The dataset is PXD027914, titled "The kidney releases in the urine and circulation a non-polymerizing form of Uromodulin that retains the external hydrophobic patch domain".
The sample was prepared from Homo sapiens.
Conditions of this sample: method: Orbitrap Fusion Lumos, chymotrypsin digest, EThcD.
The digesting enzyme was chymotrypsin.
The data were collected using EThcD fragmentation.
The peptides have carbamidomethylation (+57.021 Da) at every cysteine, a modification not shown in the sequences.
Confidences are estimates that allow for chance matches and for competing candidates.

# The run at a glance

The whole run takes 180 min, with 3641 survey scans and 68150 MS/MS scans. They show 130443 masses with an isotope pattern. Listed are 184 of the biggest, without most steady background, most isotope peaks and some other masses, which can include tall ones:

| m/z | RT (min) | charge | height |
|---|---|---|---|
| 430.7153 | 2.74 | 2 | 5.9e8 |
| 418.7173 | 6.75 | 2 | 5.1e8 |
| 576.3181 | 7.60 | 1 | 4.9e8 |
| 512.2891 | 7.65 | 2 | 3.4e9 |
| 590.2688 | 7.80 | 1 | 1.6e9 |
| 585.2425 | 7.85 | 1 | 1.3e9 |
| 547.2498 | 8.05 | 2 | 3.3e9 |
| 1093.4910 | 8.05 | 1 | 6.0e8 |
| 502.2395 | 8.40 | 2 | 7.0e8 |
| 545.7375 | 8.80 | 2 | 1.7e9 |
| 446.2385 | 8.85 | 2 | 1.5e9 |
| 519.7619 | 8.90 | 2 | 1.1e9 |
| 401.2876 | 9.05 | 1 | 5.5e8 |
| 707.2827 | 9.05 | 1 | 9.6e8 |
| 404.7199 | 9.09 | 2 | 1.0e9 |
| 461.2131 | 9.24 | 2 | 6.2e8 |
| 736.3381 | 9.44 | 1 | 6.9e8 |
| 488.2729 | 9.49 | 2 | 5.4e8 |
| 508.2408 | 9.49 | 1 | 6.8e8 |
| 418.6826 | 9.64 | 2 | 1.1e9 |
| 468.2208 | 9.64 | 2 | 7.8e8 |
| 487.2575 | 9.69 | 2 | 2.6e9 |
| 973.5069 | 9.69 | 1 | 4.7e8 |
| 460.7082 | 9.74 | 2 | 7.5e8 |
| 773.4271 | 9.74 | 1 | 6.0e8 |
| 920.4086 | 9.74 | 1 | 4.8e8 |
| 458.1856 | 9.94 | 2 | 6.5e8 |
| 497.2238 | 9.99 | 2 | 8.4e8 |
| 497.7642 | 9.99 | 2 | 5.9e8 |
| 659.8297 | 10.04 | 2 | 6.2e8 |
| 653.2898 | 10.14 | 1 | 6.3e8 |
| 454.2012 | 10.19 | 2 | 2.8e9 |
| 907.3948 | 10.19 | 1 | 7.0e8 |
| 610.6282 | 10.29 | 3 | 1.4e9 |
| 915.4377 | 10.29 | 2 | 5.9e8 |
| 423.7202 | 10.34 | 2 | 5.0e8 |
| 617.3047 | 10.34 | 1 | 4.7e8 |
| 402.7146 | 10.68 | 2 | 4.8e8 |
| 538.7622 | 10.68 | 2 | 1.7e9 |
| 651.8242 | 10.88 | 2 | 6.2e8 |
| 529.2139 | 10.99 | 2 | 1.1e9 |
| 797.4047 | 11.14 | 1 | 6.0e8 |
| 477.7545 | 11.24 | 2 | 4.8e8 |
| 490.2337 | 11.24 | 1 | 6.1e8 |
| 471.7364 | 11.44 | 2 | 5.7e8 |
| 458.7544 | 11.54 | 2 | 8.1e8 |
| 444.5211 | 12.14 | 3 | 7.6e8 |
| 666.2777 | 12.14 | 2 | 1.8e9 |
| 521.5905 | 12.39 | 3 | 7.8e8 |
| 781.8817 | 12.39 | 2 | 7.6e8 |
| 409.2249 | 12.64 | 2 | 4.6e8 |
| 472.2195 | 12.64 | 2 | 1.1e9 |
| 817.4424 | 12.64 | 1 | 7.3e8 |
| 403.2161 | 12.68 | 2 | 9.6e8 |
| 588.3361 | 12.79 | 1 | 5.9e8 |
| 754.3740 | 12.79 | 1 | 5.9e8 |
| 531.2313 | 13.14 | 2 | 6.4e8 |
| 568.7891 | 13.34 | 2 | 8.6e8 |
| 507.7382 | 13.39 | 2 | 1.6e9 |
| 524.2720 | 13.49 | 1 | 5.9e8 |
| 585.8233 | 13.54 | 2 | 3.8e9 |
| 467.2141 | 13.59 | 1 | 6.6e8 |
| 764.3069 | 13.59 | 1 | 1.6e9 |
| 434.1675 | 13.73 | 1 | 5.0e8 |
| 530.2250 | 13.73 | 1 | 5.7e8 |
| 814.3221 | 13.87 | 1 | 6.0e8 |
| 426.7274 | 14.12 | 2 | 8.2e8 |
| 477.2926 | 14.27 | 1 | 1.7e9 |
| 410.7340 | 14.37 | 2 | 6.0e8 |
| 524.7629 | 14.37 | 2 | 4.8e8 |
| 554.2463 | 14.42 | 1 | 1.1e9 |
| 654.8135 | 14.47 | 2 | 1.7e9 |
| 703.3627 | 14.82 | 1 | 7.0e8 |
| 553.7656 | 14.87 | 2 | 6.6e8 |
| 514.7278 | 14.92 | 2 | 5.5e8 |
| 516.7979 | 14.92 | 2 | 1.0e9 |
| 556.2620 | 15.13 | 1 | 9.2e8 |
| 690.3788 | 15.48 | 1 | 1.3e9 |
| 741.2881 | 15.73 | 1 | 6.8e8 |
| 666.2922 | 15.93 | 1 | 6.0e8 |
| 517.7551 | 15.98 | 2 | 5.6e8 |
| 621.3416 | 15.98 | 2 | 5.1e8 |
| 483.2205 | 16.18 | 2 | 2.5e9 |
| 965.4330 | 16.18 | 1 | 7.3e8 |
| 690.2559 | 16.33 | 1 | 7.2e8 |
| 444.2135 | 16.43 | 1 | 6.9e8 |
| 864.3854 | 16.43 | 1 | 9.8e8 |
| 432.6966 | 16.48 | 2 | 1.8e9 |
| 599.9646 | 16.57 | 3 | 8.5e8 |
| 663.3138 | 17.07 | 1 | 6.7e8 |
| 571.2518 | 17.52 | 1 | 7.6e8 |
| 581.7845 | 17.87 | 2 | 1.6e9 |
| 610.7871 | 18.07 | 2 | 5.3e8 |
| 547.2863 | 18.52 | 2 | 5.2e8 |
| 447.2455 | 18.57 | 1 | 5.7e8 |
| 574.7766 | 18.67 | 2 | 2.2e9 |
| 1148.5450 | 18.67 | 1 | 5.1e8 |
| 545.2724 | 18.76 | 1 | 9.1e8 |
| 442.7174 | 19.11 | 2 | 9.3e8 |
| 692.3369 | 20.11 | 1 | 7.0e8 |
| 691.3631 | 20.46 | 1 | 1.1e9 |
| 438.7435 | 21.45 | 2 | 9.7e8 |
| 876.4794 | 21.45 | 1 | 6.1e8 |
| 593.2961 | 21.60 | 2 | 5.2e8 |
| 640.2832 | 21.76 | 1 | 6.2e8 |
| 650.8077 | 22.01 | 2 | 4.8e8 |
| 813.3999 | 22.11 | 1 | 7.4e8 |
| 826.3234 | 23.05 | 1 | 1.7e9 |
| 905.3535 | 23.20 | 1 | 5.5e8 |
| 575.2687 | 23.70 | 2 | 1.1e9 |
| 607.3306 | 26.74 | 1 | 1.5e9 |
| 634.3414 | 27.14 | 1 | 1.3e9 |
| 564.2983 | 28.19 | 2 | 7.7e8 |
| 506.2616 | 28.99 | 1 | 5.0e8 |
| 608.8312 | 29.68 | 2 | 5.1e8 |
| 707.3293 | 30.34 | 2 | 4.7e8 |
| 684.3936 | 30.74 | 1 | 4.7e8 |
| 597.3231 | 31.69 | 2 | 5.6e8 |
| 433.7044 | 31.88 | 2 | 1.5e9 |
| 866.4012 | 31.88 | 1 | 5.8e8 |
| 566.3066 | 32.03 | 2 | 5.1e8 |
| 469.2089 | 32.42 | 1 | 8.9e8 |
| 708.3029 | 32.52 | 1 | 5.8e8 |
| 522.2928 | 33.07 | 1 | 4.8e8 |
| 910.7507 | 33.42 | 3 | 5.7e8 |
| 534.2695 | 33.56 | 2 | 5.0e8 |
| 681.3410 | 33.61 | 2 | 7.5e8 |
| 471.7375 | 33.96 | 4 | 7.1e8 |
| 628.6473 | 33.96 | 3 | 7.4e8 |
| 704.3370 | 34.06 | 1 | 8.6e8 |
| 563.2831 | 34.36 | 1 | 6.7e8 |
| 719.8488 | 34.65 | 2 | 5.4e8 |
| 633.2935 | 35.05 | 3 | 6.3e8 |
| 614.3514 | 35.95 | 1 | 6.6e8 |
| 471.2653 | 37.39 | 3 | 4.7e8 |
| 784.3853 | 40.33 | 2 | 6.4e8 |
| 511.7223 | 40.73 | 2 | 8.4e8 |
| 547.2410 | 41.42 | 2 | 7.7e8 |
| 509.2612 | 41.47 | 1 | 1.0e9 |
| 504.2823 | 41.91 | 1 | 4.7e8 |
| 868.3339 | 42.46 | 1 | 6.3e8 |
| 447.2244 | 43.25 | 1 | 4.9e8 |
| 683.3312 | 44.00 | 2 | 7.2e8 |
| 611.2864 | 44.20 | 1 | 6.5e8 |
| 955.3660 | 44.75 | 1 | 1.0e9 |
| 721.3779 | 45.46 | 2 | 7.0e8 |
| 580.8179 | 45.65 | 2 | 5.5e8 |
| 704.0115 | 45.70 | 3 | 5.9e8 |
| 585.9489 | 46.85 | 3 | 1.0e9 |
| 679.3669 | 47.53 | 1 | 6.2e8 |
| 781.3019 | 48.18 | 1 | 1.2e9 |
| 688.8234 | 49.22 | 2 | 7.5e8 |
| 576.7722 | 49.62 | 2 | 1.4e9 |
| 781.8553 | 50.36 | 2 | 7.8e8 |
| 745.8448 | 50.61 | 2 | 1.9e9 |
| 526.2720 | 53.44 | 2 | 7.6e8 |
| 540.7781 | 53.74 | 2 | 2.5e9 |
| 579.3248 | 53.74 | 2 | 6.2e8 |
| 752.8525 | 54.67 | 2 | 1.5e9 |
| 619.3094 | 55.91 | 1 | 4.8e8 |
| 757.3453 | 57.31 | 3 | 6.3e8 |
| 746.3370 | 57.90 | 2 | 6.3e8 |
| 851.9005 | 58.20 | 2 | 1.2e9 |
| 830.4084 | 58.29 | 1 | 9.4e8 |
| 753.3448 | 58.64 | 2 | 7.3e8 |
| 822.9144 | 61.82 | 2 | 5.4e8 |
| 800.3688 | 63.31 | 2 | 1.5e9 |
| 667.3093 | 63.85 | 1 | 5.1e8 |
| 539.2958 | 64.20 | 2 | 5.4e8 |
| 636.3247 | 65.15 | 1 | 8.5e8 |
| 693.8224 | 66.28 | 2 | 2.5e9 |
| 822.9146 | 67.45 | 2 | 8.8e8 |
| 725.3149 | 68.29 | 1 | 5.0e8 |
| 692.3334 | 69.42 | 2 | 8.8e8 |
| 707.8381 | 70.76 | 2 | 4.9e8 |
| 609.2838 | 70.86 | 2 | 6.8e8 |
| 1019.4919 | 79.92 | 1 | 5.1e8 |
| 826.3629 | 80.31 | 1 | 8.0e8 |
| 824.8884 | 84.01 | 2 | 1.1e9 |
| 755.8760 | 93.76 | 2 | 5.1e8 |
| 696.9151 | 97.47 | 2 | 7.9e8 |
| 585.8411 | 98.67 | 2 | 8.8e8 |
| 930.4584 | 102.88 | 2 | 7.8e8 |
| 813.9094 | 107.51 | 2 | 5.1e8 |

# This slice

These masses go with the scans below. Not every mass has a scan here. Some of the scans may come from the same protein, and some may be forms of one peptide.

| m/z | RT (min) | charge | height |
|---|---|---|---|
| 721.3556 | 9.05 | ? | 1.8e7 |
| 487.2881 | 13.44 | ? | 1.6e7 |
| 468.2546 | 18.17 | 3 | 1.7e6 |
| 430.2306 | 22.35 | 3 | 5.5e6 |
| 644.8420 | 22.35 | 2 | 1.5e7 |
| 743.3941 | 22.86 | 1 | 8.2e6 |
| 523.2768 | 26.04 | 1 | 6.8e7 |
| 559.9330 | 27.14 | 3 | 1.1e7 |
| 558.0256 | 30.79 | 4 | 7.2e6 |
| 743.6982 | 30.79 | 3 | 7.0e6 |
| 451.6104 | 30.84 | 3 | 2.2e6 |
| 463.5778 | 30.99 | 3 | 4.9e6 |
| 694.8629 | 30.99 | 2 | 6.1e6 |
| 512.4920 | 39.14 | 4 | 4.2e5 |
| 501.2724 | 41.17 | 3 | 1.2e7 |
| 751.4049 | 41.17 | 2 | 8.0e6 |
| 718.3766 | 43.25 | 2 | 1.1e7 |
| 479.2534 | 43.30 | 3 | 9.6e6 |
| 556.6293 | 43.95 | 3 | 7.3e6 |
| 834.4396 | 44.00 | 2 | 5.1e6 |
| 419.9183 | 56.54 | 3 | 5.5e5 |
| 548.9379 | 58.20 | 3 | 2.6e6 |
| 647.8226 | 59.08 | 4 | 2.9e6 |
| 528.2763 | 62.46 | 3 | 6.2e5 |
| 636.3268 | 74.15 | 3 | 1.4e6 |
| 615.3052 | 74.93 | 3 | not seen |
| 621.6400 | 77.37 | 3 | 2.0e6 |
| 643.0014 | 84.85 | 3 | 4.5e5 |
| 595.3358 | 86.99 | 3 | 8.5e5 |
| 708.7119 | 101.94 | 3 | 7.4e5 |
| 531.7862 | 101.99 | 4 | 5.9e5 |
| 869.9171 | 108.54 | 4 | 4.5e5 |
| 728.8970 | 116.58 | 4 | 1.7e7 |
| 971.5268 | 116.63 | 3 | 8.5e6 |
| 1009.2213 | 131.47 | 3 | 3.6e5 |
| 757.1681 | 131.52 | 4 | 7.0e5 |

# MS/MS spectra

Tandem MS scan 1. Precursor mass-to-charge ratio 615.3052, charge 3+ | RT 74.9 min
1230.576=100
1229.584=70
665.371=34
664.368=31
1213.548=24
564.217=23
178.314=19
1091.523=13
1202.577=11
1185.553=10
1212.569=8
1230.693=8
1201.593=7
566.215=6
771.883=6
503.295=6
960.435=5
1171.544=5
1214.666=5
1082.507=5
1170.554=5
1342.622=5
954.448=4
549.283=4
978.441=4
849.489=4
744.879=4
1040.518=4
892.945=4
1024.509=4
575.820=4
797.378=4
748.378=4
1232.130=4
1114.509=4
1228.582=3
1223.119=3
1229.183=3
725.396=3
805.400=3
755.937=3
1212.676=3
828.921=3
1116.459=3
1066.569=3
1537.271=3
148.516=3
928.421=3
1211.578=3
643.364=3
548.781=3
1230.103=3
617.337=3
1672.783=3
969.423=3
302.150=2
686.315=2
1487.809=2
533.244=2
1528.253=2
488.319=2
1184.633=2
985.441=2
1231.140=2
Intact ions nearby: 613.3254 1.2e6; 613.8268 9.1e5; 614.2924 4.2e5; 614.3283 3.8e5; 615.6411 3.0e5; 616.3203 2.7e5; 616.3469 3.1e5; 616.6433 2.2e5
Peak labels: 302.150 (y2), 686.315 (y6), 1040.518 (z9), 1228.582 (z11), 1342.622 (z12), 771.883 (b14 2+), 503.295 (c4), 617.337 (c5), 748.378 (c6), 805.400 (c7), 744.879 (c13 2+), 828.921 (c15 2+), 1229.584 (z11+H), 1672.783 (z15+H)
Peptide candidates:
1. RTIDNMGKEIPTDAPW | 90%

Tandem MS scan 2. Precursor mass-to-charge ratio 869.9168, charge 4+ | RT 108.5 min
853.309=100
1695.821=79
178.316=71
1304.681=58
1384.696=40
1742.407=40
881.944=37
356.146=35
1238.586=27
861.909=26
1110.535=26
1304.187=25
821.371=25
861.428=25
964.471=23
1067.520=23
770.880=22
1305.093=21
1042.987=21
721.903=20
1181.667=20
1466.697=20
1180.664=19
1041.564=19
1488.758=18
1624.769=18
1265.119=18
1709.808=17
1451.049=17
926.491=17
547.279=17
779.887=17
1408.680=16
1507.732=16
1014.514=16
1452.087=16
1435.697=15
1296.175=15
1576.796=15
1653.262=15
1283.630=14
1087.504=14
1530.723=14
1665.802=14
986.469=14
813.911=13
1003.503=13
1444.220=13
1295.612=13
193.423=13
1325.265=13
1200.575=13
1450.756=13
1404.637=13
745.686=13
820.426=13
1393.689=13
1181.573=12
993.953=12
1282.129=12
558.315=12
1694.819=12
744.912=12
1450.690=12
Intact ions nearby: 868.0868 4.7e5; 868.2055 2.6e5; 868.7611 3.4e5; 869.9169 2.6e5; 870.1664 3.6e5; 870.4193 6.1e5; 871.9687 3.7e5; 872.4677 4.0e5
Peak labels: 1435.697 (z12), 1042.987 (z17 2+), 1408.680 (z23 2+), 986.469 (b8), 547.279 (c4), 1003.503 (c8), 1393.689 (c11), 1507.732 (c12), 964.471 (c15 2+)
Peptide candidates:
1. RNMQDLVEDFKNKYEDEINKRTTAENEF | 90%

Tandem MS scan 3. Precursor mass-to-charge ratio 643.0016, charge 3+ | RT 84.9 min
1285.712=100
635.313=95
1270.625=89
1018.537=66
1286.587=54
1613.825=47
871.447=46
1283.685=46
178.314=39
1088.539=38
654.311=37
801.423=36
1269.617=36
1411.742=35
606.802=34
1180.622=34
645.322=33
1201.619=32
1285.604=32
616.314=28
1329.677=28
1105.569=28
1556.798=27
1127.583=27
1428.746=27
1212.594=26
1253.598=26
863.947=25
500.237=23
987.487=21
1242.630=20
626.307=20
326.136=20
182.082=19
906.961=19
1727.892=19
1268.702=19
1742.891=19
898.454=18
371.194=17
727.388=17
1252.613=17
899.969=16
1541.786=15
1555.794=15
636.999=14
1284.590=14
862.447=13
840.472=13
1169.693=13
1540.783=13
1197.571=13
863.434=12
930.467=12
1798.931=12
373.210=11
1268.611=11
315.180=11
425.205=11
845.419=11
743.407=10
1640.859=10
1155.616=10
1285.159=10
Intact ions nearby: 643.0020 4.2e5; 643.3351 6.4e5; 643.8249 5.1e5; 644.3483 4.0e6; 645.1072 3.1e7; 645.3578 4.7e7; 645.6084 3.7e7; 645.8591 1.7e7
Peak labels: 743.407 (y7), 1556.798 (y14), 315.180 (z3), 727.388 (z7), 840.472 (z8), 1127.583 (z11), 1283.685 (z12), 1540.783 (z14), 863.947 (z16 2+), 371.194 (b4), 500.237 (b5), 898.454 (b17 2+), 645.322 (c6), 801.423 (c7), 930.467 (c8), 987.487 (c9), 1088.539 (c10), 1201.619 (c11), 1329.677 (c12), 1428.746 (c13), 1613.825 (c15), 871.447 (c16 2+), 906.961 (c17 2+), 373.210 (z4+H), 1541.786 (z14+H), 1640.859 (z15+H), 1727.892 (z16+H), 1798.931 (z17+H), 1555.794 (c14-H), 636.999 (prec-H2O 3+)
Peptide candidates:
1. [Acetyl]-AASVEQREGTIQVQGQAL | 99%

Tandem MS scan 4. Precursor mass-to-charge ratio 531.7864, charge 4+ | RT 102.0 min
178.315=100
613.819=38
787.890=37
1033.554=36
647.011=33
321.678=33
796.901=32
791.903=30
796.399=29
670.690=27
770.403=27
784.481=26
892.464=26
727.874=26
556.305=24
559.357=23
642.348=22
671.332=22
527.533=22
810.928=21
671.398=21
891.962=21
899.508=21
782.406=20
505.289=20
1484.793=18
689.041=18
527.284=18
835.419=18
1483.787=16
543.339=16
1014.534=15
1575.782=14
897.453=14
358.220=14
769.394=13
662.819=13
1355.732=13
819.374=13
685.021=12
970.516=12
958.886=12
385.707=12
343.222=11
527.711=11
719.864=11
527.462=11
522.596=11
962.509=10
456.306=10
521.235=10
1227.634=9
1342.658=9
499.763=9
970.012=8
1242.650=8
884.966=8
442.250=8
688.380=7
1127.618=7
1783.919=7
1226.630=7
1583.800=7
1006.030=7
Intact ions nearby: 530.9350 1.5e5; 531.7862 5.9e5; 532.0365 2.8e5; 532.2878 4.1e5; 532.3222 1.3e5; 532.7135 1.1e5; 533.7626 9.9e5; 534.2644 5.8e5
Peak labels: 559.357 (y5), 892.464 (y15 2+), 970.516 (y16 2+), 343.222 (z3), 456.306 (z4), 543.339 (z5), 671.398 (z6), 784.481 (z7), 899.508 (z8), 1014.534 (z9), 1127.618 (z10), 1242.650 (z11), 1355.732 (z12), 1483.787 (z13), 810.928 (z14 2+), 962.509 (z16 2+), 662.819 (b11 2+), 522.596 (b13 3+), 358.220 (c3), 505.289 (c4), 642.348 (c5), 321.678 (c5 2+), 770.403 (c6), 385.707 (c6 2+), 442.250 (c7 2+), 499.763 (c8 2+), 556.305 (c9 2+), 1226.630 (c10), 613.819 (c10 2+), 671.332 (c11 2+), 727.874 (c12 2+), 791.903 (c13 2+), 835.419 (c14 2+), 891.962 (c15 2+), 970.012 (c16 2+), 647.011 (c16 3+), 670.690 (c17 3+), 1484.793 (z13+H), 769.394 (c6-H), 527.284 (prec-H2O 4+), 527.533 (prec-NH3 4+), 1227.634 (c10 isotope)
Peptide candidates:
1. SPRFHQLDIDDLQSIRAL | 98%

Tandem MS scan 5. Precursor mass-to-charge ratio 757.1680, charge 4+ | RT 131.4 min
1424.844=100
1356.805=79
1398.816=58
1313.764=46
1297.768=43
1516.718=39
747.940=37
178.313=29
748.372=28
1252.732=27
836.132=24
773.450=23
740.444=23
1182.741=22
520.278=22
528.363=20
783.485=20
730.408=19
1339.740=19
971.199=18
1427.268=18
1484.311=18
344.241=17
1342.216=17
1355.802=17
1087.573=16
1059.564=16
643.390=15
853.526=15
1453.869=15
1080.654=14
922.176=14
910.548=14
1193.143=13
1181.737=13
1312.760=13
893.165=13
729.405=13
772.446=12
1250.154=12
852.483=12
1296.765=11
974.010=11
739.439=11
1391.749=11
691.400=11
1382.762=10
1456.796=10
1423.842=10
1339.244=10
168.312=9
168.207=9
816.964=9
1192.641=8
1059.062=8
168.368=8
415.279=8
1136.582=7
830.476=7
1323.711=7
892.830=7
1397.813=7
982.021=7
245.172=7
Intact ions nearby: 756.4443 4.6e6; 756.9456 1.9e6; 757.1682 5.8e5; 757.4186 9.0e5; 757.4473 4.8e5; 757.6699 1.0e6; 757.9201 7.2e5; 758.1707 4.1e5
Peak labels: 520.278 (y5), 982.021 (y20 2+), 1323.711 (z14), 974.010 (z20 2+), 1059.062 (z22 2+), 1087.573 (z23 2+), 1192.641 (z25 2+), 1250.154 (z26 2+), 1342.216 (z28 2+), 1391.749 (z29 2+), 1427.268 (z30 2+), 836.132 (b26 3+), 245.172 (c2), 344.241 (c3), 415.279 (c4), 528.363 (c5), 643.390 (c6), 853.526 (c8), 910.548 (c9), 1080.654 (c11), 816.964 (c16 2+), 852.483 (c17 2+), 1339.244 (c28 2+), 893.165 (c28 3+), 1382.762 (c29 2+), 922.176 (c29 3+), 971.199 (c30 3+), 1397.813 (b14-H2O), 1059.564 (z22 2+ isotope), 1193.143 (z25 2+ isotope), 1339.740 (c28 2+ isotope)
Peptide candidates:
1. RAVAIDLPGLGHSKEAAAPAPIGELAPGSFL | 99%

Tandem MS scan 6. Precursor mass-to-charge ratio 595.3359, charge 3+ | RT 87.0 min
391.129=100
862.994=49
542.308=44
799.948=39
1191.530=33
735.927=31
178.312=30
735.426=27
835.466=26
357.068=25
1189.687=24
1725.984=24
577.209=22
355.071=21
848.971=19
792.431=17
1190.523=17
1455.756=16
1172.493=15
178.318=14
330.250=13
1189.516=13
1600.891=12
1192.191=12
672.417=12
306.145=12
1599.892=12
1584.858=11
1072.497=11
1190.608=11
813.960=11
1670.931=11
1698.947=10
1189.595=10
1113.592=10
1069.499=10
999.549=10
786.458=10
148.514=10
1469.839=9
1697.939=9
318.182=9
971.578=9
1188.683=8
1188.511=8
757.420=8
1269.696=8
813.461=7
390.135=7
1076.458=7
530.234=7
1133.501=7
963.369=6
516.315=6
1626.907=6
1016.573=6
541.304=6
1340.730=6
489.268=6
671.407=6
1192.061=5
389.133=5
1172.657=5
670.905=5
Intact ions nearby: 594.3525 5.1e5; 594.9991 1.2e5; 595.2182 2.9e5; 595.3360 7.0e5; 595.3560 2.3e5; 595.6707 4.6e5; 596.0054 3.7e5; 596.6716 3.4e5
Peak labels: 999.549 (z9), 1113.592 (z10), 1269.696 (z11), 1340.730 (z12), 1455.756 (z13), 792.431 (z14 2+), 848.971 (z15 2+), 330.250 (c3), 516.315 (c5), 672.417 (c6), 786.458 (c7), 670.905 (c12 2+), 1469.839 (c13), 735.426 (c13 2+), 799.948 (c14 2+), 835.466 (c15 2+), 1584.858 (z14+H), 1697.939 (z15+H), 671.407 (c6-H), 735.927 (c13 2+ isotope), 1698.947 (z15+H isotope)
Peptide candidates:
1. ALKDARNKLAELEEAL | 99%

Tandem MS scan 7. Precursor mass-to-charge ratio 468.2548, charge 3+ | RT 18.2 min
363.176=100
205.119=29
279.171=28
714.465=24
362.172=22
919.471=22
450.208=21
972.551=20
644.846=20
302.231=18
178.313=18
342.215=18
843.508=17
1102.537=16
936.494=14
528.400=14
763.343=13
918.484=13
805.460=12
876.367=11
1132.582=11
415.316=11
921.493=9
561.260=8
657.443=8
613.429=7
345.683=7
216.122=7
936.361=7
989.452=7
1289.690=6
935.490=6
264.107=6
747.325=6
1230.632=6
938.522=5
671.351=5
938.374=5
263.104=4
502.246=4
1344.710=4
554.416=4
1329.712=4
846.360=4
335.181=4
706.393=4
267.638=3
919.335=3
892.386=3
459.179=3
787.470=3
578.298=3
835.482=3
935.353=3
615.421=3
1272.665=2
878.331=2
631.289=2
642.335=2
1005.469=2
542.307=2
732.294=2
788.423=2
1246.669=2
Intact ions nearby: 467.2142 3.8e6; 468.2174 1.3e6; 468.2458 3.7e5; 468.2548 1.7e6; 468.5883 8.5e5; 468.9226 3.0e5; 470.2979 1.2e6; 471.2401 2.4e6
Peak labels: 763.343 (y6), 892.386 (y7), 1005.469 (y8), 561.260 (z4), 747.325 (z6), 876.367 (z7), 989.452 (z8), 1102.537 (z9), 1230.632 (z10), 302.231 (c2), 415.316 (c3), 528.400 (c4), 657.443 (c5), 714.465 (c6), 843.508 (c7), 972.551 (c8), 1132.582 (c9), 644.846 (c10 2+)
Peptide candidates:
1. RKLLEGEECRL | 99%

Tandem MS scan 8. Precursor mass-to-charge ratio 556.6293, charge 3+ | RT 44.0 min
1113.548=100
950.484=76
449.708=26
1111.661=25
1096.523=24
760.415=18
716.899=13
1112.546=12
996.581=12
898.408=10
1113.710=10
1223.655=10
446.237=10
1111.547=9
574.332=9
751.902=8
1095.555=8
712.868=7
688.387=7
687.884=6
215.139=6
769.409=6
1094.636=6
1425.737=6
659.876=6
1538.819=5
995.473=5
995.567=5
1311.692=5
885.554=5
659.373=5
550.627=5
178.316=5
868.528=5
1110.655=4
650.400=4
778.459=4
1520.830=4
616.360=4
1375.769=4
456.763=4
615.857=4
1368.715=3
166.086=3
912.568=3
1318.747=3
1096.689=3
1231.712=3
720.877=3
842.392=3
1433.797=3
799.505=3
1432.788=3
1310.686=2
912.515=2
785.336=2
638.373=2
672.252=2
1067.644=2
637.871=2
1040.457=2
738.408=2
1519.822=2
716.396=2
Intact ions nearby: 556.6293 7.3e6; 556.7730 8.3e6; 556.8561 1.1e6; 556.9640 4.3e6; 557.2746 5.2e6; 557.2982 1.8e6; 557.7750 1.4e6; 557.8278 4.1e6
Peak labels: 166.086 (y1), 842.392 (y9), 720.877 (y15 2+), 1095.555 (z11), 1223.655 (z12), 1310.686 (z13), 712.868 (z15 2+), 769.409 (z16 2+), 751.902 (b16 2+), 446.237 (c5), 574.332 (c6), 1231.712 (c12), 616.360 (c12 2+), 1318.747 (c13), 659.876 (c13 2+), 1375.769 (c14), 688.387 (c14 2+), 1432.788 (c15), 716.899 (c15 2+), 1519.822 (c16), 760.415 (c16 2+), 1311.692 (z13+H), 1368.715 (z14+H), 1425.737 (z15+H), 1538.819 (z16+H), 550.627 (prec-H2O 3+), 1433.797 (c15 isotope)
Peptide candidates:
1. NLGGSKRISISTSGGSF | 99%

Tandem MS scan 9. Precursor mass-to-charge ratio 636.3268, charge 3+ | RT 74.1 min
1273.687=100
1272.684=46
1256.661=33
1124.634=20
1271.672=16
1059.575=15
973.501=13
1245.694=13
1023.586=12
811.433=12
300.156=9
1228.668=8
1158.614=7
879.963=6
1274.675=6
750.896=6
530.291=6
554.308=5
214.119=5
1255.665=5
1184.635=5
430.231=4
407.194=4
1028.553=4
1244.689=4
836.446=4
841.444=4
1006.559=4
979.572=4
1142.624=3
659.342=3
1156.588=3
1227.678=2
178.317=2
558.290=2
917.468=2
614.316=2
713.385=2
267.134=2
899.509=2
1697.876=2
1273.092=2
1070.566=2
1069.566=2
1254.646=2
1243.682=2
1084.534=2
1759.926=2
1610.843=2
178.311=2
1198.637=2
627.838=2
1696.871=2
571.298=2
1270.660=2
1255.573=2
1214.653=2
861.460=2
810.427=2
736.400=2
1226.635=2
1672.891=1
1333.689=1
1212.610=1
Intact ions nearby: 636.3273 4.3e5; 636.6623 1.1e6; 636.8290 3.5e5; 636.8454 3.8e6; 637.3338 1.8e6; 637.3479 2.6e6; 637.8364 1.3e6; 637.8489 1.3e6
Peak labels: 407.194 (y4), 1226.635 (y13), 1696.871 (z18), 917.468 (z19 2+), 750.896 (b16 2+), 1333.689 (c14), 836.446 (c18 2+), 879.963 (c19 2+), 1610.843 (z17+H), 1697.876 (z18+H)
Peptide candidates:
1. GHSKEAAAPAPIGELAPGSF | 90%

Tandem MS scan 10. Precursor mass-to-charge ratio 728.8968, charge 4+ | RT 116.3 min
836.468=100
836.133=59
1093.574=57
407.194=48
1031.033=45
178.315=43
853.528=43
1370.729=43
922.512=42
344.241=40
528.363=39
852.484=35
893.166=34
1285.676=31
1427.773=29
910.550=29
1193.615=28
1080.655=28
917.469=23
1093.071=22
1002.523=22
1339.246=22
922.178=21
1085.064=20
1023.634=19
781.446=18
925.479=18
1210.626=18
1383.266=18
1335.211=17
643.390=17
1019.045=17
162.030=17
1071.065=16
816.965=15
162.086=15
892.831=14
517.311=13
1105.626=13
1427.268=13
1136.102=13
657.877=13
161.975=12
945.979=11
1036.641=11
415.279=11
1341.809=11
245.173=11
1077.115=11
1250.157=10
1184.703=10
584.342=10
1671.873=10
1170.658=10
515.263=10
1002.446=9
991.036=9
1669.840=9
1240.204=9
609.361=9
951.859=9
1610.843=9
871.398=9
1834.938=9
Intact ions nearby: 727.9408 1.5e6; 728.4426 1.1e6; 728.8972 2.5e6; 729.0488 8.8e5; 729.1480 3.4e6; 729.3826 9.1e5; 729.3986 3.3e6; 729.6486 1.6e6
Compared with scan 5, this peptide measures about 113.08 Da lighter. The peaks in common include scan 5's c8, c9, c11, c16 2+, c17 2+, c28 2+, c28 3+ and c29 3+. Moved by the same mass, divided by the ion's charge: that scan's y5 to 407.194 (y4 here), y20 2+ to 925.479 (y19 2+ here), z14 to 1210.626 (z13 here), z20 2+ to 917.469 (z19 2+ here), z22 2+ to 1002.523 (z21 2+ here).
Peak labels: 407.194 (y4), 925.479 (y19 2+), 1210.626 (z13), 917.469 (z19 2+), 945.979 (z20 2+), 1002.523 (z21 2+), 1031.033 (z22 2+), 1136.102 (z24 2+), 1193.615 (z25 2+), 1250.157 (z26 2+), 1285.676 (z27 2+), 1335.211 (z28 2+), 1370.729 (z29 2+), 836.133 (b26 3+), 245.173 (c2), 344.241 (c3), 415.279 (c4), 528.363 (c5), 643.390 (c6), 853.528 (c8), 910.550 (c9), 1023.634 (c10), 1080.655 (c11), 609.361 (c12 2+), 781.446 (c15 2+), 816.965 (c16 2+), 852.484 (c17 2+), 1077.115 (c22 2+), 1105.626 (c23 2+), 1339.246 (c28 2+), 893.166 (c28 3+), 922.178 (c29 3+), 1610.843 (z17+H), 1834.938 (z19+H), 836.468 (b26 3+ isotope), 922.512 (c29 3+ isotope)
Peptide candidates:
1. RAVAIDLPGLGHSKEAAAPAPIGELAPGSF | 99%

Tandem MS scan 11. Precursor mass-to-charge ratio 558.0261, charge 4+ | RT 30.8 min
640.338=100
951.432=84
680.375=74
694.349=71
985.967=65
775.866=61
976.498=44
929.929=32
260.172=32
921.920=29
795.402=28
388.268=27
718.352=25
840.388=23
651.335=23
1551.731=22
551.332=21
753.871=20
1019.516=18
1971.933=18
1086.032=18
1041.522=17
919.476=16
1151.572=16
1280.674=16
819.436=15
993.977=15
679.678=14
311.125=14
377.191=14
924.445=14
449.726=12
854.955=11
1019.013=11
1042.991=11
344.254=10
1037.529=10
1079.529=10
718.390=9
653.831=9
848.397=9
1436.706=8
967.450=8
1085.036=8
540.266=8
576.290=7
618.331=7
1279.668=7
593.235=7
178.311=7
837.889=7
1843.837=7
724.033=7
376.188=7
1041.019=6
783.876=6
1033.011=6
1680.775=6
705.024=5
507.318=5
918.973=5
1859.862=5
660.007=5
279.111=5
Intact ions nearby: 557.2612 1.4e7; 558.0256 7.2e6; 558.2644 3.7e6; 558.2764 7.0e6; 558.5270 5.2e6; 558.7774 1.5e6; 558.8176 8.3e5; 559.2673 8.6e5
Peak labels: 967.450 (y8), 783.876 (y13 2+), 848.397 (y14 2+), 929.929 (y15 2+), 993.977 (y16 2+), 279.111 (z2), 593.235 (z5), 951.432 (z8), 1079.529 (z9), 540.266 (z9 2+), 653.831 (z11 2+), 718.352 (z12 2+), 775.866 (z13 2+), 840.388 (z14 2+), 921.920 (z15 2+), 985.967 (z16 2+), 1042.991 (z17 2+), 260.172 (c2), 388.268 (c3), 551.332 (c4), 680.375 (c5), 795.402 (c6), 924.445 (c7), 1037.529 (c8), 1151.572 (c9), 576.290 (c9 2+), 1279.668 (c10), 640.338 (c10 2+), 718.390 (c11 2+), 819.436 (c13 2+), 854.955 (c14 2+), 919.476 (c15 2+), 976.498 (c16 2+), 651.335 (c16 3+), 1041.019 (c17 2+), 694.349 (c17 3+), 1436.706 (z12+H), 1551.731 (z13+H), 1680.775 (z14+H), 1843.837 (z15+H), 1971.933 (z16+H)
Peptide candidates:
1. KNKYEDEINKRTTAENEF | 99%

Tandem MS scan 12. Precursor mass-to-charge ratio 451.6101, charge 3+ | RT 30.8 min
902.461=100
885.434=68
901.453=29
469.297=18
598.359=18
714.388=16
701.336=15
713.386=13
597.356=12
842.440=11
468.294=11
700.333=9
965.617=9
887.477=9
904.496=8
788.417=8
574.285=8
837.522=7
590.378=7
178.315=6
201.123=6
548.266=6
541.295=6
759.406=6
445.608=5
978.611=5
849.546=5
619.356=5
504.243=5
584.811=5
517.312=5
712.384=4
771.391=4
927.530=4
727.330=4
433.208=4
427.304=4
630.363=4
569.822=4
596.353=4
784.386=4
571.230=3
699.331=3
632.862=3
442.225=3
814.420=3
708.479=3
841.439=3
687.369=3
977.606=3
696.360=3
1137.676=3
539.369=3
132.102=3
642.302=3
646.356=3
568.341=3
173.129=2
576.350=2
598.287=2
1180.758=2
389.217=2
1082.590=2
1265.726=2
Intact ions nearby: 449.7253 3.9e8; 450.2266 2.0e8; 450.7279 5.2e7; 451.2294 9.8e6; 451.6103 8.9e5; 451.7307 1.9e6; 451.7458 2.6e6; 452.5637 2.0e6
Peak labels: no ion series assigned
Peptide candidates: none found

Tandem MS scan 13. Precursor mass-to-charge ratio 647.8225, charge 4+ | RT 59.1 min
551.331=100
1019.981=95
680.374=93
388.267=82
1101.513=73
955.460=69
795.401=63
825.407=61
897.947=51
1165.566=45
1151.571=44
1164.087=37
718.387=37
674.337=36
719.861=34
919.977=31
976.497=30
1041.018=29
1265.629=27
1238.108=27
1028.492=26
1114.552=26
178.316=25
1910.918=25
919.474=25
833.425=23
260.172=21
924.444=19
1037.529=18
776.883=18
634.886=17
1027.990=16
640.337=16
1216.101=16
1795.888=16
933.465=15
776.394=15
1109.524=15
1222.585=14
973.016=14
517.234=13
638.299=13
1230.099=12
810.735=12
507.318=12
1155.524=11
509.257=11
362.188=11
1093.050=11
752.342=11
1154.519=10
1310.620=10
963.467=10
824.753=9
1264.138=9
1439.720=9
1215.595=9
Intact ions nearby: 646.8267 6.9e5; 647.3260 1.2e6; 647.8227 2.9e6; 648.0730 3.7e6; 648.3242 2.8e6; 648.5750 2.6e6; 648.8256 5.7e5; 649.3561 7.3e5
Relative to scan 11, this peptide measures about 359.19 Da heavier. The peaks in common include scan 11's c7, c8, c9, c10 2+, c11 2+, c15 2+, c16 2+ and c17 2+. Moved by the same mass, divided by the ion's charge: that scan's y13 2+ to 963.467 (y16 2+ here), y14 2+ to 1027.990 (y17 2+ here), y15 2+ to 1109.524 (y18 2+ here), z2 to 638.299 (z5 here), z8 to 1310.620 (z11 here).
Peak labels: 963.467 (y16 2+), 1027.990 (y17 2+), 1109.524 (y18 2+), 362.188 (z3), 509.257 (z4), 638.299 (z5), 752.342 (z6), 1154.519 (z10), 1310.620 (z11), 719.861 (z12 2+), 776.883 (z13 2+), 833.425 (z14 2+), 897.947 (z15 2+), 955.460 (z16 2+), 1019.981 (z17 2+), 1101.513 (z18 2+), 1165.566 (z19 2+), 1222.585 (z20 2+), 260.172 (c2), 388.267 (c3), 551.331 (c4), 680.374 (c5), 795.401 (c6), 924.444 (c7), 1037.529 (c8), 1151.571 (c9), 640.337 (c10 2+), 718.387 (c11 2+), 919.474 (c15 2+), 976.497 (c16 2+), 1041.018 (c17 2+), 1114.552 (c18 2+), 1164.087 (c19 2+), 776.394 (c19 3+), 825.407 (c20 3+), 1155.524 (z10+H), 1439.720 (z12+H), 1795.888 (z15+H), 1910.918 (z16+H), 919.977 (c15 2+ isotope), 1028.492 (y17 2+ isotope)
Peptide candidates:
1. KNKYEDEINKRTTAENEFVM[Oxidation]L | 99%

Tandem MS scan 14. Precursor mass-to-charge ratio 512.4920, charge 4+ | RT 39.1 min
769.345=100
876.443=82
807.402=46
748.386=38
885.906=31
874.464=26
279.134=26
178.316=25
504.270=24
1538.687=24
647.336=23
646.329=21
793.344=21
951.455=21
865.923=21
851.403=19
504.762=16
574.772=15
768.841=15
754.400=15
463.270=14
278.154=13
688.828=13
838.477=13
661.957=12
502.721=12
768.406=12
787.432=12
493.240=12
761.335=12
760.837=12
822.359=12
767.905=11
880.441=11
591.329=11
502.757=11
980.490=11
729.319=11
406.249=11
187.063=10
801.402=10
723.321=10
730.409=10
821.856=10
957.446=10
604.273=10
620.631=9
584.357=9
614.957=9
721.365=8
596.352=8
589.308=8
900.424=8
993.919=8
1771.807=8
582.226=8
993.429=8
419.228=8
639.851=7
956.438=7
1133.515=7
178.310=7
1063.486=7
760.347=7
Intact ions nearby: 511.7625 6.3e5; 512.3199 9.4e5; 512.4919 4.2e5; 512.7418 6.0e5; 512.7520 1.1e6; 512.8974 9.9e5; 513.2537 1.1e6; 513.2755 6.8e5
Peak labels: 900.424 (z7), 1063.486 (z8), 729.319 (z11 2+), 793.344 (z13 2+), 821.856 (z14 2+), 885.906 (z15 2+), 614.957 (b16 3+), 278.154 (c2), 406.249 (c3), 463.270 (c4), 591.329 (c6), 493.240 (c9 2+), 574.772 (c10 2+), 688.828 (c12 2+), 801.402 (c14 2+), 865.923 (c15 2+), 620.631 (c16 3+), 1771.807 (z15+H), 822.359 (z14 2+ isotope)
Peptide candidates:
1. IM[Oxidation]KGAGHPCYLDKPEEW | 99%

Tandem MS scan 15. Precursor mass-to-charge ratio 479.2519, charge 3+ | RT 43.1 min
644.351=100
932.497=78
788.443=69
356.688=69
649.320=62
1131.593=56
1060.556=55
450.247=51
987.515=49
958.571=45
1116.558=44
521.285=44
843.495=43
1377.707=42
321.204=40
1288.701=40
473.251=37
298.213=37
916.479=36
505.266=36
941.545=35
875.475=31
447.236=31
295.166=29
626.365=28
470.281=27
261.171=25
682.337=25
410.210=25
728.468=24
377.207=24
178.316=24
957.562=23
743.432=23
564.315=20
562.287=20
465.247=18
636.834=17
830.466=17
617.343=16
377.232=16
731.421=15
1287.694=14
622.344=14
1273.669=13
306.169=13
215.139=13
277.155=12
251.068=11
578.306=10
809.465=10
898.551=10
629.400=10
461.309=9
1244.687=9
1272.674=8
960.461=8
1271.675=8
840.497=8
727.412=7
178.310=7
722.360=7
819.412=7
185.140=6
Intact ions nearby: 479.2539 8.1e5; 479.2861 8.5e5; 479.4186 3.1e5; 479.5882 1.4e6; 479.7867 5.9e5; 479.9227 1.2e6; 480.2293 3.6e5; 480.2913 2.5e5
Peak labels: 521.285 (y4), 578.306 (y5), 722.360 (y7), 819.412 (y8), 410.210 (y8 2+), 932.497 (y9), 306.169 (z2), 377.207 (z3), 505.266 (z4), 562.287 (z5), 649.320 (z6), 916.479 (z9), 987.515 (z10), 1116.558 (z11), 636.834 (z12 2+), 617.343 (b5), 321.204 (c2), 450.247 (c3), 731.421 (c6), 788.443 (c7), 875.475 (c8), 1060.556 (c10), 1131.593 (c11), 1287.694 (c12), 644.351 (c12 2+), 1273.669 (z12+H), 473.251 (prec-H2O 3+)
Peptide candidates:
1. FREALPGSGQARF | 99%

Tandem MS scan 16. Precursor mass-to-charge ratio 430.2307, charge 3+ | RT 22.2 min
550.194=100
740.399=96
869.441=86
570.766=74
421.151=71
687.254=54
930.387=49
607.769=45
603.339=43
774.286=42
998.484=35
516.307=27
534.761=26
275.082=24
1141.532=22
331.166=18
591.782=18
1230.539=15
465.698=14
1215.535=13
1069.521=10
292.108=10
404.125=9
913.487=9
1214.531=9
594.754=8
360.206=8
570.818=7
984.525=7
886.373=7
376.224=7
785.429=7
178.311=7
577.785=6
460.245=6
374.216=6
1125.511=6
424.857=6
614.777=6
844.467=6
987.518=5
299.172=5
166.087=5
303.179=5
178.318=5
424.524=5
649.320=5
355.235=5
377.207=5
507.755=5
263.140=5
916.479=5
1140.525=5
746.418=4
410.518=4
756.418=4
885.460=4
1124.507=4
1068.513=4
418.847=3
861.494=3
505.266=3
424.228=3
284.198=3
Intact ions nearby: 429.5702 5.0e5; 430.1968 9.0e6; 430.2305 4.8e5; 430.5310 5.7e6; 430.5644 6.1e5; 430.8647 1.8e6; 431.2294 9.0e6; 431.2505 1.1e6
Relative to scan 15, this peptide measures about 147.06 Da lighter. Shared peaks include that scan's z3, z4, z6, z9 and z10. Shifted by that mass, divided by the ion's charge: that scan's c3 to 303.179 (c2 here), c10 to 913.487 (c9 here), c11 to 984.525 (c10 here), c12 2+ to 570.818 (c11 2+ here).
Peak labels: 166.087 (y1), 377.207 (z3), 505.266 (z4), 649.320 (z6), 916.479 (z9), 987.518 (z10), 303.179 (c2), 374.216 (c3), 785.429 (c8), 913.487 (c9), 984.525 (c10), 570.818 (c11 2+), 424.228 (prec-H2O 3+)
Peptide candidates:
1. REALPGSGQARF | 90%

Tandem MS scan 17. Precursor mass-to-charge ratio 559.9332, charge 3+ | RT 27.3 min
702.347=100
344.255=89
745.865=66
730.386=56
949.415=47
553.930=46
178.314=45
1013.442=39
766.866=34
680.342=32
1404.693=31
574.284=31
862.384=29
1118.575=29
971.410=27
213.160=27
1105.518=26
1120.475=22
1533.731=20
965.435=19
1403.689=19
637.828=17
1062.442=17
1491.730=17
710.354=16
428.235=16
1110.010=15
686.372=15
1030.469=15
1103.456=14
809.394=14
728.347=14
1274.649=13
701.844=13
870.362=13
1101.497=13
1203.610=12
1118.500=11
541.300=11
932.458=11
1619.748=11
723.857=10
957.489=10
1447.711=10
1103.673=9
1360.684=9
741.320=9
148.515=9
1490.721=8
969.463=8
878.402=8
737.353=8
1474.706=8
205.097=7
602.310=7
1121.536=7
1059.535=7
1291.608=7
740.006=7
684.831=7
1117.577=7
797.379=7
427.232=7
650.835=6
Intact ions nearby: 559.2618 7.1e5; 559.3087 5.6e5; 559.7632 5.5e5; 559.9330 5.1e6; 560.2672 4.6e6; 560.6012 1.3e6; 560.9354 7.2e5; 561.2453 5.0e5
Peak labels: 205.097 (y1), 878.402 (y7), 965.435 (y8), 1121.536 (y9), 710.354 (y12 2+), 862.384 (z7), 949.415 (z8), 1105.518 (z9), 766.866 (z13 2+), 737.353 (b13 2+), 574.284 (c5), 730.386 (c6), 1203.610 (c10), 602.310 (c10 2+), 1274.649 (c11), 637.828 (c11 2+), 1403.689 (c12), 702.347 (c12 2+), 1490.721 (c13), 745.865 (c13 2+), 701.844 (y12-NH3 2+), 1291.608 (z11+H), 1404.693 (z12+H), 1533.731 (z13+H), 684.831 (b12-H2O 2+), 728.347 (b13-H2O 2+), 553.930 (prec-H2O 3+)
Peptide candidates:
1. EEIANRSRTEAESW | 99%

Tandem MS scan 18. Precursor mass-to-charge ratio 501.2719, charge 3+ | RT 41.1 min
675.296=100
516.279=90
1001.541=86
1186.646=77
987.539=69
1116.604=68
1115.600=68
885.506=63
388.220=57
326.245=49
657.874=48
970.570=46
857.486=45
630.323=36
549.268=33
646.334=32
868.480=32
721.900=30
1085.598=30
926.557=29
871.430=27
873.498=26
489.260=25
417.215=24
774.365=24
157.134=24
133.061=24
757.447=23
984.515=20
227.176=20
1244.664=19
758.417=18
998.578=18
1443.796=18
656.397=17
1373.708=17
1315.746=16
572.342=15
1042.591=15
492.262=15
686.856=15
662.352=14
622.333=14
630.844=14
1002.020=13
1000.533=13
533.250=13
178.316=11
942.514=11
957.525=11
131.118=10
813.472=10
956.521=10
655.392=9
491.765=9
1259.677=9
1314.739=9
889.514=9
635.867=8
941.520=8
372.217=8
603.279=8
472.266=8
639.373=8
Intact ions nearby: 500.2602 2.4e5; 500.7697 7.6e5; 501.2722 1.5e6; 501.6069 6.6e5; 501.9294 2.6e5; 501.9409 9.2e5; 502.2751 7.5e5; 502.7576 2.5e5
Peak labels: 549.268 (y4), 662.352 (y5), 889.514 (y7), 1259.677 (y10), 533.250 (z4), 646.334 (z5), 873.498 (z7), 987.539 (z8), 1115.600 (z9), 622.333 (z10 2+), 686.856 (z11 2+), 131.118 (c1), 388.220 (c3), 516.279 (c4), 630.323 (c5), 758.417 (c6), 857.486 (c7), 970.570 (c8), 1085.598 (c9), 1186.646 (c10), 1314.739 (c11), 657.874 (c11 2+), 417.215 (y3-NH3), 1116.604 (z9+H), 1244.664 (z10+H), 1373.708 (z11+H)
Peptide candidates:
1. LEQQNKVLDTKW | 99%

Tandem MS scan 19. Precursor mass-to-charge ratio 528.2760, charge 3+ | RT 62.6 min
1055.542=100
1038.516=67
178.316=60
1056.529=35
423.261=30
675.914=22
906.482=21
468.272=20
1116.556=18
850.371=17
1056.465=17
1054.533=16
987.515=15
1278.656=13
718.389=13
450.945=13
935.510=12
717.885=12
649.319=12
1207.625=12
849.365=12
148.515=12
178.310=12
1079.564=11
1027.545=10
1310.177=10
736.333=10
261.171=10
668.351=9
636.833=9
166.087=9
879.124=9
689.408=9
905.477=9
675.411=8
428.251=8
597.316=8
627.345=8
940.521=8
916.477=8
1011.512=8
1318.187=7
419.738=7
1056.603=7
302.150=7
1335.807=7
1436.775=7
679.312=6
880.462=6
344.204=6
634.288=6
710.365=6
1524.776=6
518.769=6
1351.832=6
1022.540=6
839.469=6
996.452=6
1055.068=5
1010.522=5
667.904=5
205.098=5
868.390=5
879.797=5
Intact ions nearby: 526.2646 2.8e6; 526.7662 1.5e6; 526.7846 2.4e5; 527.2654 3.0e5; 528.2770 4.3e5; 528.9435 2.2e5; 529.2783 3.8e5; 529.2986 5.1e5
Compared with scan 15, this peptide measures about 147.07 Da heavier. The peaks in common include scan 15's z6, z9, z10, z11 and z12 2+. Moved by the same mass: that scan's c2 to 468.272 (c3 here), c3 to 597.316 (c4 here), c7 to 935.510 (c8 here), c8 to 1022.540 (c9 here), c10 to 1207.625 (c11 here).
Peak labels: 166.087 (y1), 649.319 (z6), 916.477 (z9), 987.515 (z10), 1116.556 (z11), 636.833 (z12 2+), 710.365 (z13 2+), 468.272 (c3), 597.316 (c4), 668.351 (c5), 935.510 (c8), 1022.540 (c9), 1079.564 (c10), 1207.625 (c11), 1278.656 (c12), 717.885 (c13 2+), 718.389 (c13 2+ isotope)
Peptide candidates:
1. FFREALPGSGQARF | 99%

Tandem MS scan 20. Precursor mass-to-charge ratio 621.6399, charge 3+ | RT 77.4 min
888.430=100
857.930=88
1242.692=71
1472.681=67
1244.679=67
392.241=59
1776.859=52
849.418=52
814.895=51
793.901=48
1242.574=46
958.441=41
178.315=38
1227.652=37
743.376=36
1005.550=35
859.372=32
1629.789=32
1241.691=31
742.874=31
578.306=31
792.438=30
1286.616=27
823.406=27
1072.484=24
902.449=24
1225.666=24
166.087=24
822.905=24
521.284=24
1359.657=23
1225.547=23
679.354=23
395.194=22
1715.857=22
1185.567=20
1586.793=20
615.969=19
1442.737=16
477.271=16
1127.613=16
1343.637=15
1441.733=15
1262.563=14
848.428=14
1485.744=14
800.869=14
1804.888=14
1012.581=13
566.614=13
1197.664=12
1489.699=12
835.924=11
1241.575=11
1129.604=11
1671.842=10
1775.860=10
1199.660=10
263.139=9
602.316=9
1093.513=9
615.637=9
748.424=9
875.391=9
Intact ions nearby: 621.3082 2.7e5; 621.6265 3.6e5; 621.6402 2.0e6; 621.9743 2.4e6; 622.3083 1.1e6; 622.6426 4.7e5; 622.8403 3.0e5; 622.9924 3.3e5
Peak labels: 166.087 (y1), 395.194 (y3), 875.391 (y7), 1359.657 (y12), 822.905 (y14 2+), 859.372 (z7), 958.441 (z8), 1072.484 (z9), 1185.567 (z10), 1286.616 (z11), 1343.637 (z12), 1472.681 (z13), 814.895 (z14 2+), 1775.860 (z15), 888.430 (z15 2+), 849.418 (b15 2+), 392.241 (c3), 521.284 (c4), 578.306 (c5), 679.354 (c6), 792.438 (c7), 1005.550 (c9), 1485.744 (c13), 743.376 (c13 2+), 1586.793 (c14), 793.901 (c14 2+), 857.930 (c15 2+), 1629.789 (z14+H), 1776.859 (z15+H), 615.637 (prec-H2O 3+), 615.969 (prec-NH3 3+), 823.406 (y14 2+ isotope)
Peptide candidates:
1. AFREGTINVHDVETQF | 99%

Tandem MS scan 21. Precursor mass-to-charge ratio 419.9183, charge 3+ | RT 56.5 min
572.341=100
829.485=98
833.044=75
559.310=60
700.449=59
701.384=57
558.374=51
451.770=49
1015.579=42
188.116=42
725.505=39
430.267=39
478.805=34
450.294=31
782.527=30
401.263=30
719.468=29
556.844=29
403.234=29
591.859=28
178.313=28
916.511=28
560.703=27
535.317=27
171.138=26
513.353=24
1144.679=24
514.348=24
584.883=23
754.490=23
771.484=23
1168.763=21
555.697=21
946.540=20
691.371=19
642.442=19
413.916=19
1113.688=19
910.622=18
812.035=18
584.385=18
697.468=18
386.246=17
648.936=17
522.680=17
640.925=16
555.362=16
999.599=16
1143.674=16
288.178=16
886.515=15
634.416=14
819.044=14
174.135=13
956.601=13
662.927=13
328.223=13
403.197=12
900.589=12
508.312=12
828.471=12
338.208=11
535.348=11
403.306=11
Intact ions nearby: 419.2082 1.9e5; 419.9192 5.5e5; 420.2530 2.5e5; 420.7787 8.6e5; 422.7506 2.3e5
Peak labels: 451.770 (y9 2+), 508.312 (y10 2+), 558.374 (z5), 700.449 (z7), 886.515 (z9), 999.599 (z10), 556.844 (z11 2+), 430.267 (c4), 559.310 (c5), 701.384 (c7), 829.485 (c8), 916.511 (c9), 1015.579 (c10), 1143.674 (c11), 572.341 (c11 2+), 1113.688 (z11+H), 338.208 (b3-H2O), 828.471 (c8-H), 328.223 (a3), 413.916 (prec-H2O 3+)
Peptide candidates:
1. ELIGEAAKSVKL | 99%

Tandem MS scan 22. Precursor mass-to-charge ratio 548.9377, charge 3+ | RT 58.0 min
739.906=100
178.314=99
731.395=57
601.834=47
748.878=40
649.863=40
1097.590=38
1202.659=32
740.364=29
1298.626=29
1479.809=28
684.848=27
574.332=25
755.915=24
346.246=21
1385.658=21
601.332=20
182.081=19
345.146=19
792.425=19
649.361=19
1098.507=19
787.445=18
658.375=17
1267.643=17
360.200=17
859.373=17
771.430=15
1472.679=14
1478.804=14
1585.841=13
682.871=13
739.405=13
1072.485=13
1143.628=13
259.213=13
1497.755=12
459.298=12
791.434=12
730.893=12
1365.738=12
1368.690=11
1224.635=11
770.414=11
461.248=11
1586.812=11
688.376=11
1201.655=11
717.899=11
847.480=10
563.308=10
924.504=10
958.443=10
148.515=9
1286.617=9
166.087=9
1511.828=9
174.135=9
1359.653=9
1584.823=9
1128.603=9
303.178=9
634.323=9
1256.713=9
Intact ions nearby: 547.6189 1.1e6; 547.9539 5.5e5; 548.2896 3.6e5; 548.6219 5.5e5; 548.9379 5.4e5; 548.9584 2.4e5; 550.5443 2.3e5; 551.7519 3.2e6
Compared with scan 20, this peptide measures about 218.11 Da lighter. The peaks in common include scan 20's y1, y12, z7, z8, z9, z11 and z13. Shifted by that mass, divided by the ion's charge: scan 20's b15 2+ to 740.364 (b13 2+ here), c3 to 174.135 (c1 here), c4 to 303.178 (c2 here), c5 to 360.200 (c3 here), c6 to 461.248 (c4 here).
Peak labels: 166.087 (y1), 1359.653 (y12), 859.373 (z7), 958.443 (z8), 1072.485 (z9), 1286.617 (z11), 1472.679 (z13), 770.414 (b7), 740.364 (b13 2+), 174.135 (c1), 303.178 (c2), 360.200 (c3), 461.248 (c4), 574.332 (c5), 688.376 (c6), 787.445 (c7), 924.504 (c8), 1267.643 (c11), 634.323 (c11 2+), 1368.690 (c12), 684.848 (c12 2+), 748.878 (c13 2+)
Peptide candidates:
1. REGTINVHDVETQF | 99%

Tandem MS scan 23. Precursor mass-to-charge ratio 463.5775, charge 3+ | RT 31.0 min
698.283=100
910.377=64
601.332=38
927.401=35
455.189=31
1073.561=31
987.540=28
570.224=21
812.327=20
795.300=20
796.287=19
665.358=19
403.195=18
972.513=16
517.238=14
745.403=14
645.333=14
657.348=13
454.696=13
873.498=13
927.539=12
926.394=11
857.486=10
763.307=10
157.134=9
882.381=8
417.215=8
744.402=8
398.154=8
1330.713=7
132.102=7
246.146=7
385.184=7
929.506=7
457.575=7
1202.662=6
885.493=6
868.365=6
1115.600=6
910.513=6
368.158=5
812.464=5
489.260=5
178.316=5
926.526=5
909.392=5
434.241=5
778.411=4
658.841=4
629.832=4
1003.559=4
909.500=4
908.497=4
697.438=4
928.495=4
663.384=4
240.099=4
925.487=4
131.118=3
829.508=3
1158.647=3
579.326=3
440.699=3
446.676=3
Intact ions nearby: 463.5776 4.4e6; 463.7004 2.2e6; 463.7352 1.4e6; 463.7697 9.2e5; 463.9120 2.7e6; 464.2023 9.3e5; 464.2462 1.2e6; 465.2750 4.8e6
Compared with scan 18, the neutral mass is about 113.08 Da lighter. Shared peaks include that scan's z7, z8 and z9. Shifted by that mass: that scan's c4 to 403.195 (c3 here), c5 to 517.238 (c4 here), c6 to 645.333 (c5 here), c7 to 744.402 (c6 here), c8 to 857.486 (c7 here).
Peak labels: 434.241 (y3), 1003.559 (y8), 745.403 (z6), 873.498 (z7), 987.540 (z8), 1115.600 (z9), 403.195 (c3), 517.238 (c4), 645.333 (c5), 744.402 (c6), 857.486 (c7), 972.513 (c8), 1073.561 (c9), 601.332 (c10 2+), 417.215 (y3-NH3), 240.099 (b2-H2O), 368.158 (b3-H2O), 457.575 (prec-H2O 3+)
Peptide candidates:
1. EQQNKVLDTKW | 99%

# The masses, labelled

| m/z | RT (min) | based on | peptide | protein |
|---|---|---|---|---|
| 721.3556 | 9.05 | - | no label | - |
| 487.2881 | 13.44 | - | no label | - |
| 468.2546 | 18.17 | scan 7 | RKLLEGEECRL | KRT5 (or a close relative), a contaminant |
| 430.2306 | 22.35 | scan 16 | REALPGSGQARF | ABHD14B |
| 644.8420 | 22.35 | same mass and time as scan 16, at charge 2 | REALPGSGQARF | ABHD14B |
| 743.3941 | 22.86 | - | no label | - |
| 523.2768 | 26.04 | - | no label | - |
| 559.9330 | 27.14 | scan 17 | EEIANRSRTEAESW | KRT5 (or a close relative), a contaminant |
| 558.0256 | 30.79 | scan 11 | KNKYEDEINKRTTAENEF | KRT5 (or a close relative), a contaminant |
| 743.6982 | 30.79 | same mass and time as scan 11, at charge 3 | KNKYEDEINKRTTAENEF | KRT5 (or a close relative), a contaminant |
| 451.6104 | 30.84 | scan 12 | no label | - |
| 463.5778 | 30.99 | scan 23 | EQQNKVLDTKW | KRT5 (or a close relative), a contaminant |
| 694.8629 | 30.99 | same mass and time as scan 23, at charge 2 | EQQNKVLDTKW | KRT5 (or a close relative), a contaminant |
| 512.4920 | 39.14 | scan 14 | IM[Oxidation]KGAGHPCYLDKPEEW | ABHD14B |
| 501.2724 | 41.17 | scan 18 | LEQQNKVLDTKW | KRT5 (or a close relative), a contaminant |
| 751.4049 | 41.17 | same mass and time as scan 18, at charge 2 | LEQQNKVLDTKW | KRT5 (or a close relative), a contaminant |
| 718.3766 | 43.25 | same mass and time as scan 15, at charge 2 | FREALPGSGQARF | ABHD14B |
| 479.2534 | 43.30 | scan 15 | FREALPGSGQARF | ABHD14B |
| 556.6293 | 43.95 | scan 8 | NLGGSKRISISTSGGSF | KRT5 (or a close relative), a contaminant |
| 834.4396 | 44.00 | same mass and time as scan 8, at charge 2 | NLGGSKRISISTSGGSF | KRT5 (or a close relative), a contaminant |
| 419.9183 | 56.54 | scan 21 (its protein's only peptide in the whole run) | ELIGEAAKSVKL | S100A14 (rests on one peptide) |
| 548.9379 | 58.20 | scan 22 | REGTINVHDVETQF | MUC1 |
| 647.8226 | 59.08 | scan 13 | KNKYEDEINKRTTAENEFVM[Oxidation]L | KRT5 (or a close relative), a contaminant |
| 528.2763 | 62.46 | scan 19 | FFREALPGSGQARF | ABHD14B |
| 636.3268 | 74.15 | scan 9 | GHSKEAAAPAPIGELAPGSF | ABHD14B |
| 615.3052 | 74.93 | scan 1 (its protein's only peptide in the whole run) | RTIDNMGKEIPTDAPW | MAOA (rests on one peptide) |
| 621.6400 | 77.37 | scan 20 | AFREGTINVHDVETQF | MUC1 |
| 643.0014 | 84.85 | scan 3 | [Acetyl]-AASVEQREGTIQVQGQAL | ABHD14B |
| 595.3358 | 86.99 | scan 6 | ALKDARNKLAELEEAL | KRT5 (or a close relative), a contaminant |
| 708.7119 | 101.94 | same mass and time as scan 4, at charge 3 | SPRFHQLDIDDLQSIRAL | CBR1 (or a close relative) |
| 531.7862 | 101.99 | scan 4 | SPRFHQLDIDDLQSIRAL | CBR1 (or a close relative) |
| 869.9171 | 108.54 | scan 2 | RNMQDLVEDFKNKYEDEINKRTTAENEF | KRT5 (or a close relative), a contaminant |
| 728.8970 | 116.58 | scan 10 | RAVAIDLPGLGHSKEAAAPAPIGELAPGSF | ABHD14B |
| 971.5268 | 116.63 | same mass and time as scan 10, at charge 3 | RAVAIDLPGLGHSKEAAAPAPIGELAPGSF | ABHD14B |
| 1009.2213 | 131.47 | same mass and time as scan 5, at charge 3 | RAVAIDLPGLGHSKEAAAPAPIGELAPGSFL | ABHD14B |
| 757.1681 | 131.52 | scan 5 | RAVAIDLPGLGHSKEAAAPAPIGELAPGSFL | ABHD14B |

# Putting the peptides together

- Scans 2, 6, 7, 8, 11, 13, 17, 18 and 23: 9 peptides of Keratin, type II cytoskeletal 5 (KRT5, P13647), a common contaminant. These scans cover residues 67-83, 189-200, 245-275, 347-360, 424-439 and 471-481 of its 590 residues. 3 of the peptides could also come from a close relative.
- Scans 3, 5, 9, 10, 14, 15, 16 and 19: 8 peptides of Putative protein-lysine deacylase ABHD14B (ABHD14B, Q96IU4). These scans cover residues 2-33, 63-93 and 182-198 of its 210 residues.
- Scans 20 and 22: 2 peptides of Mucin-1 (MUC1, P15941). These scans cover residues 1106-1121 of its 1255 residues.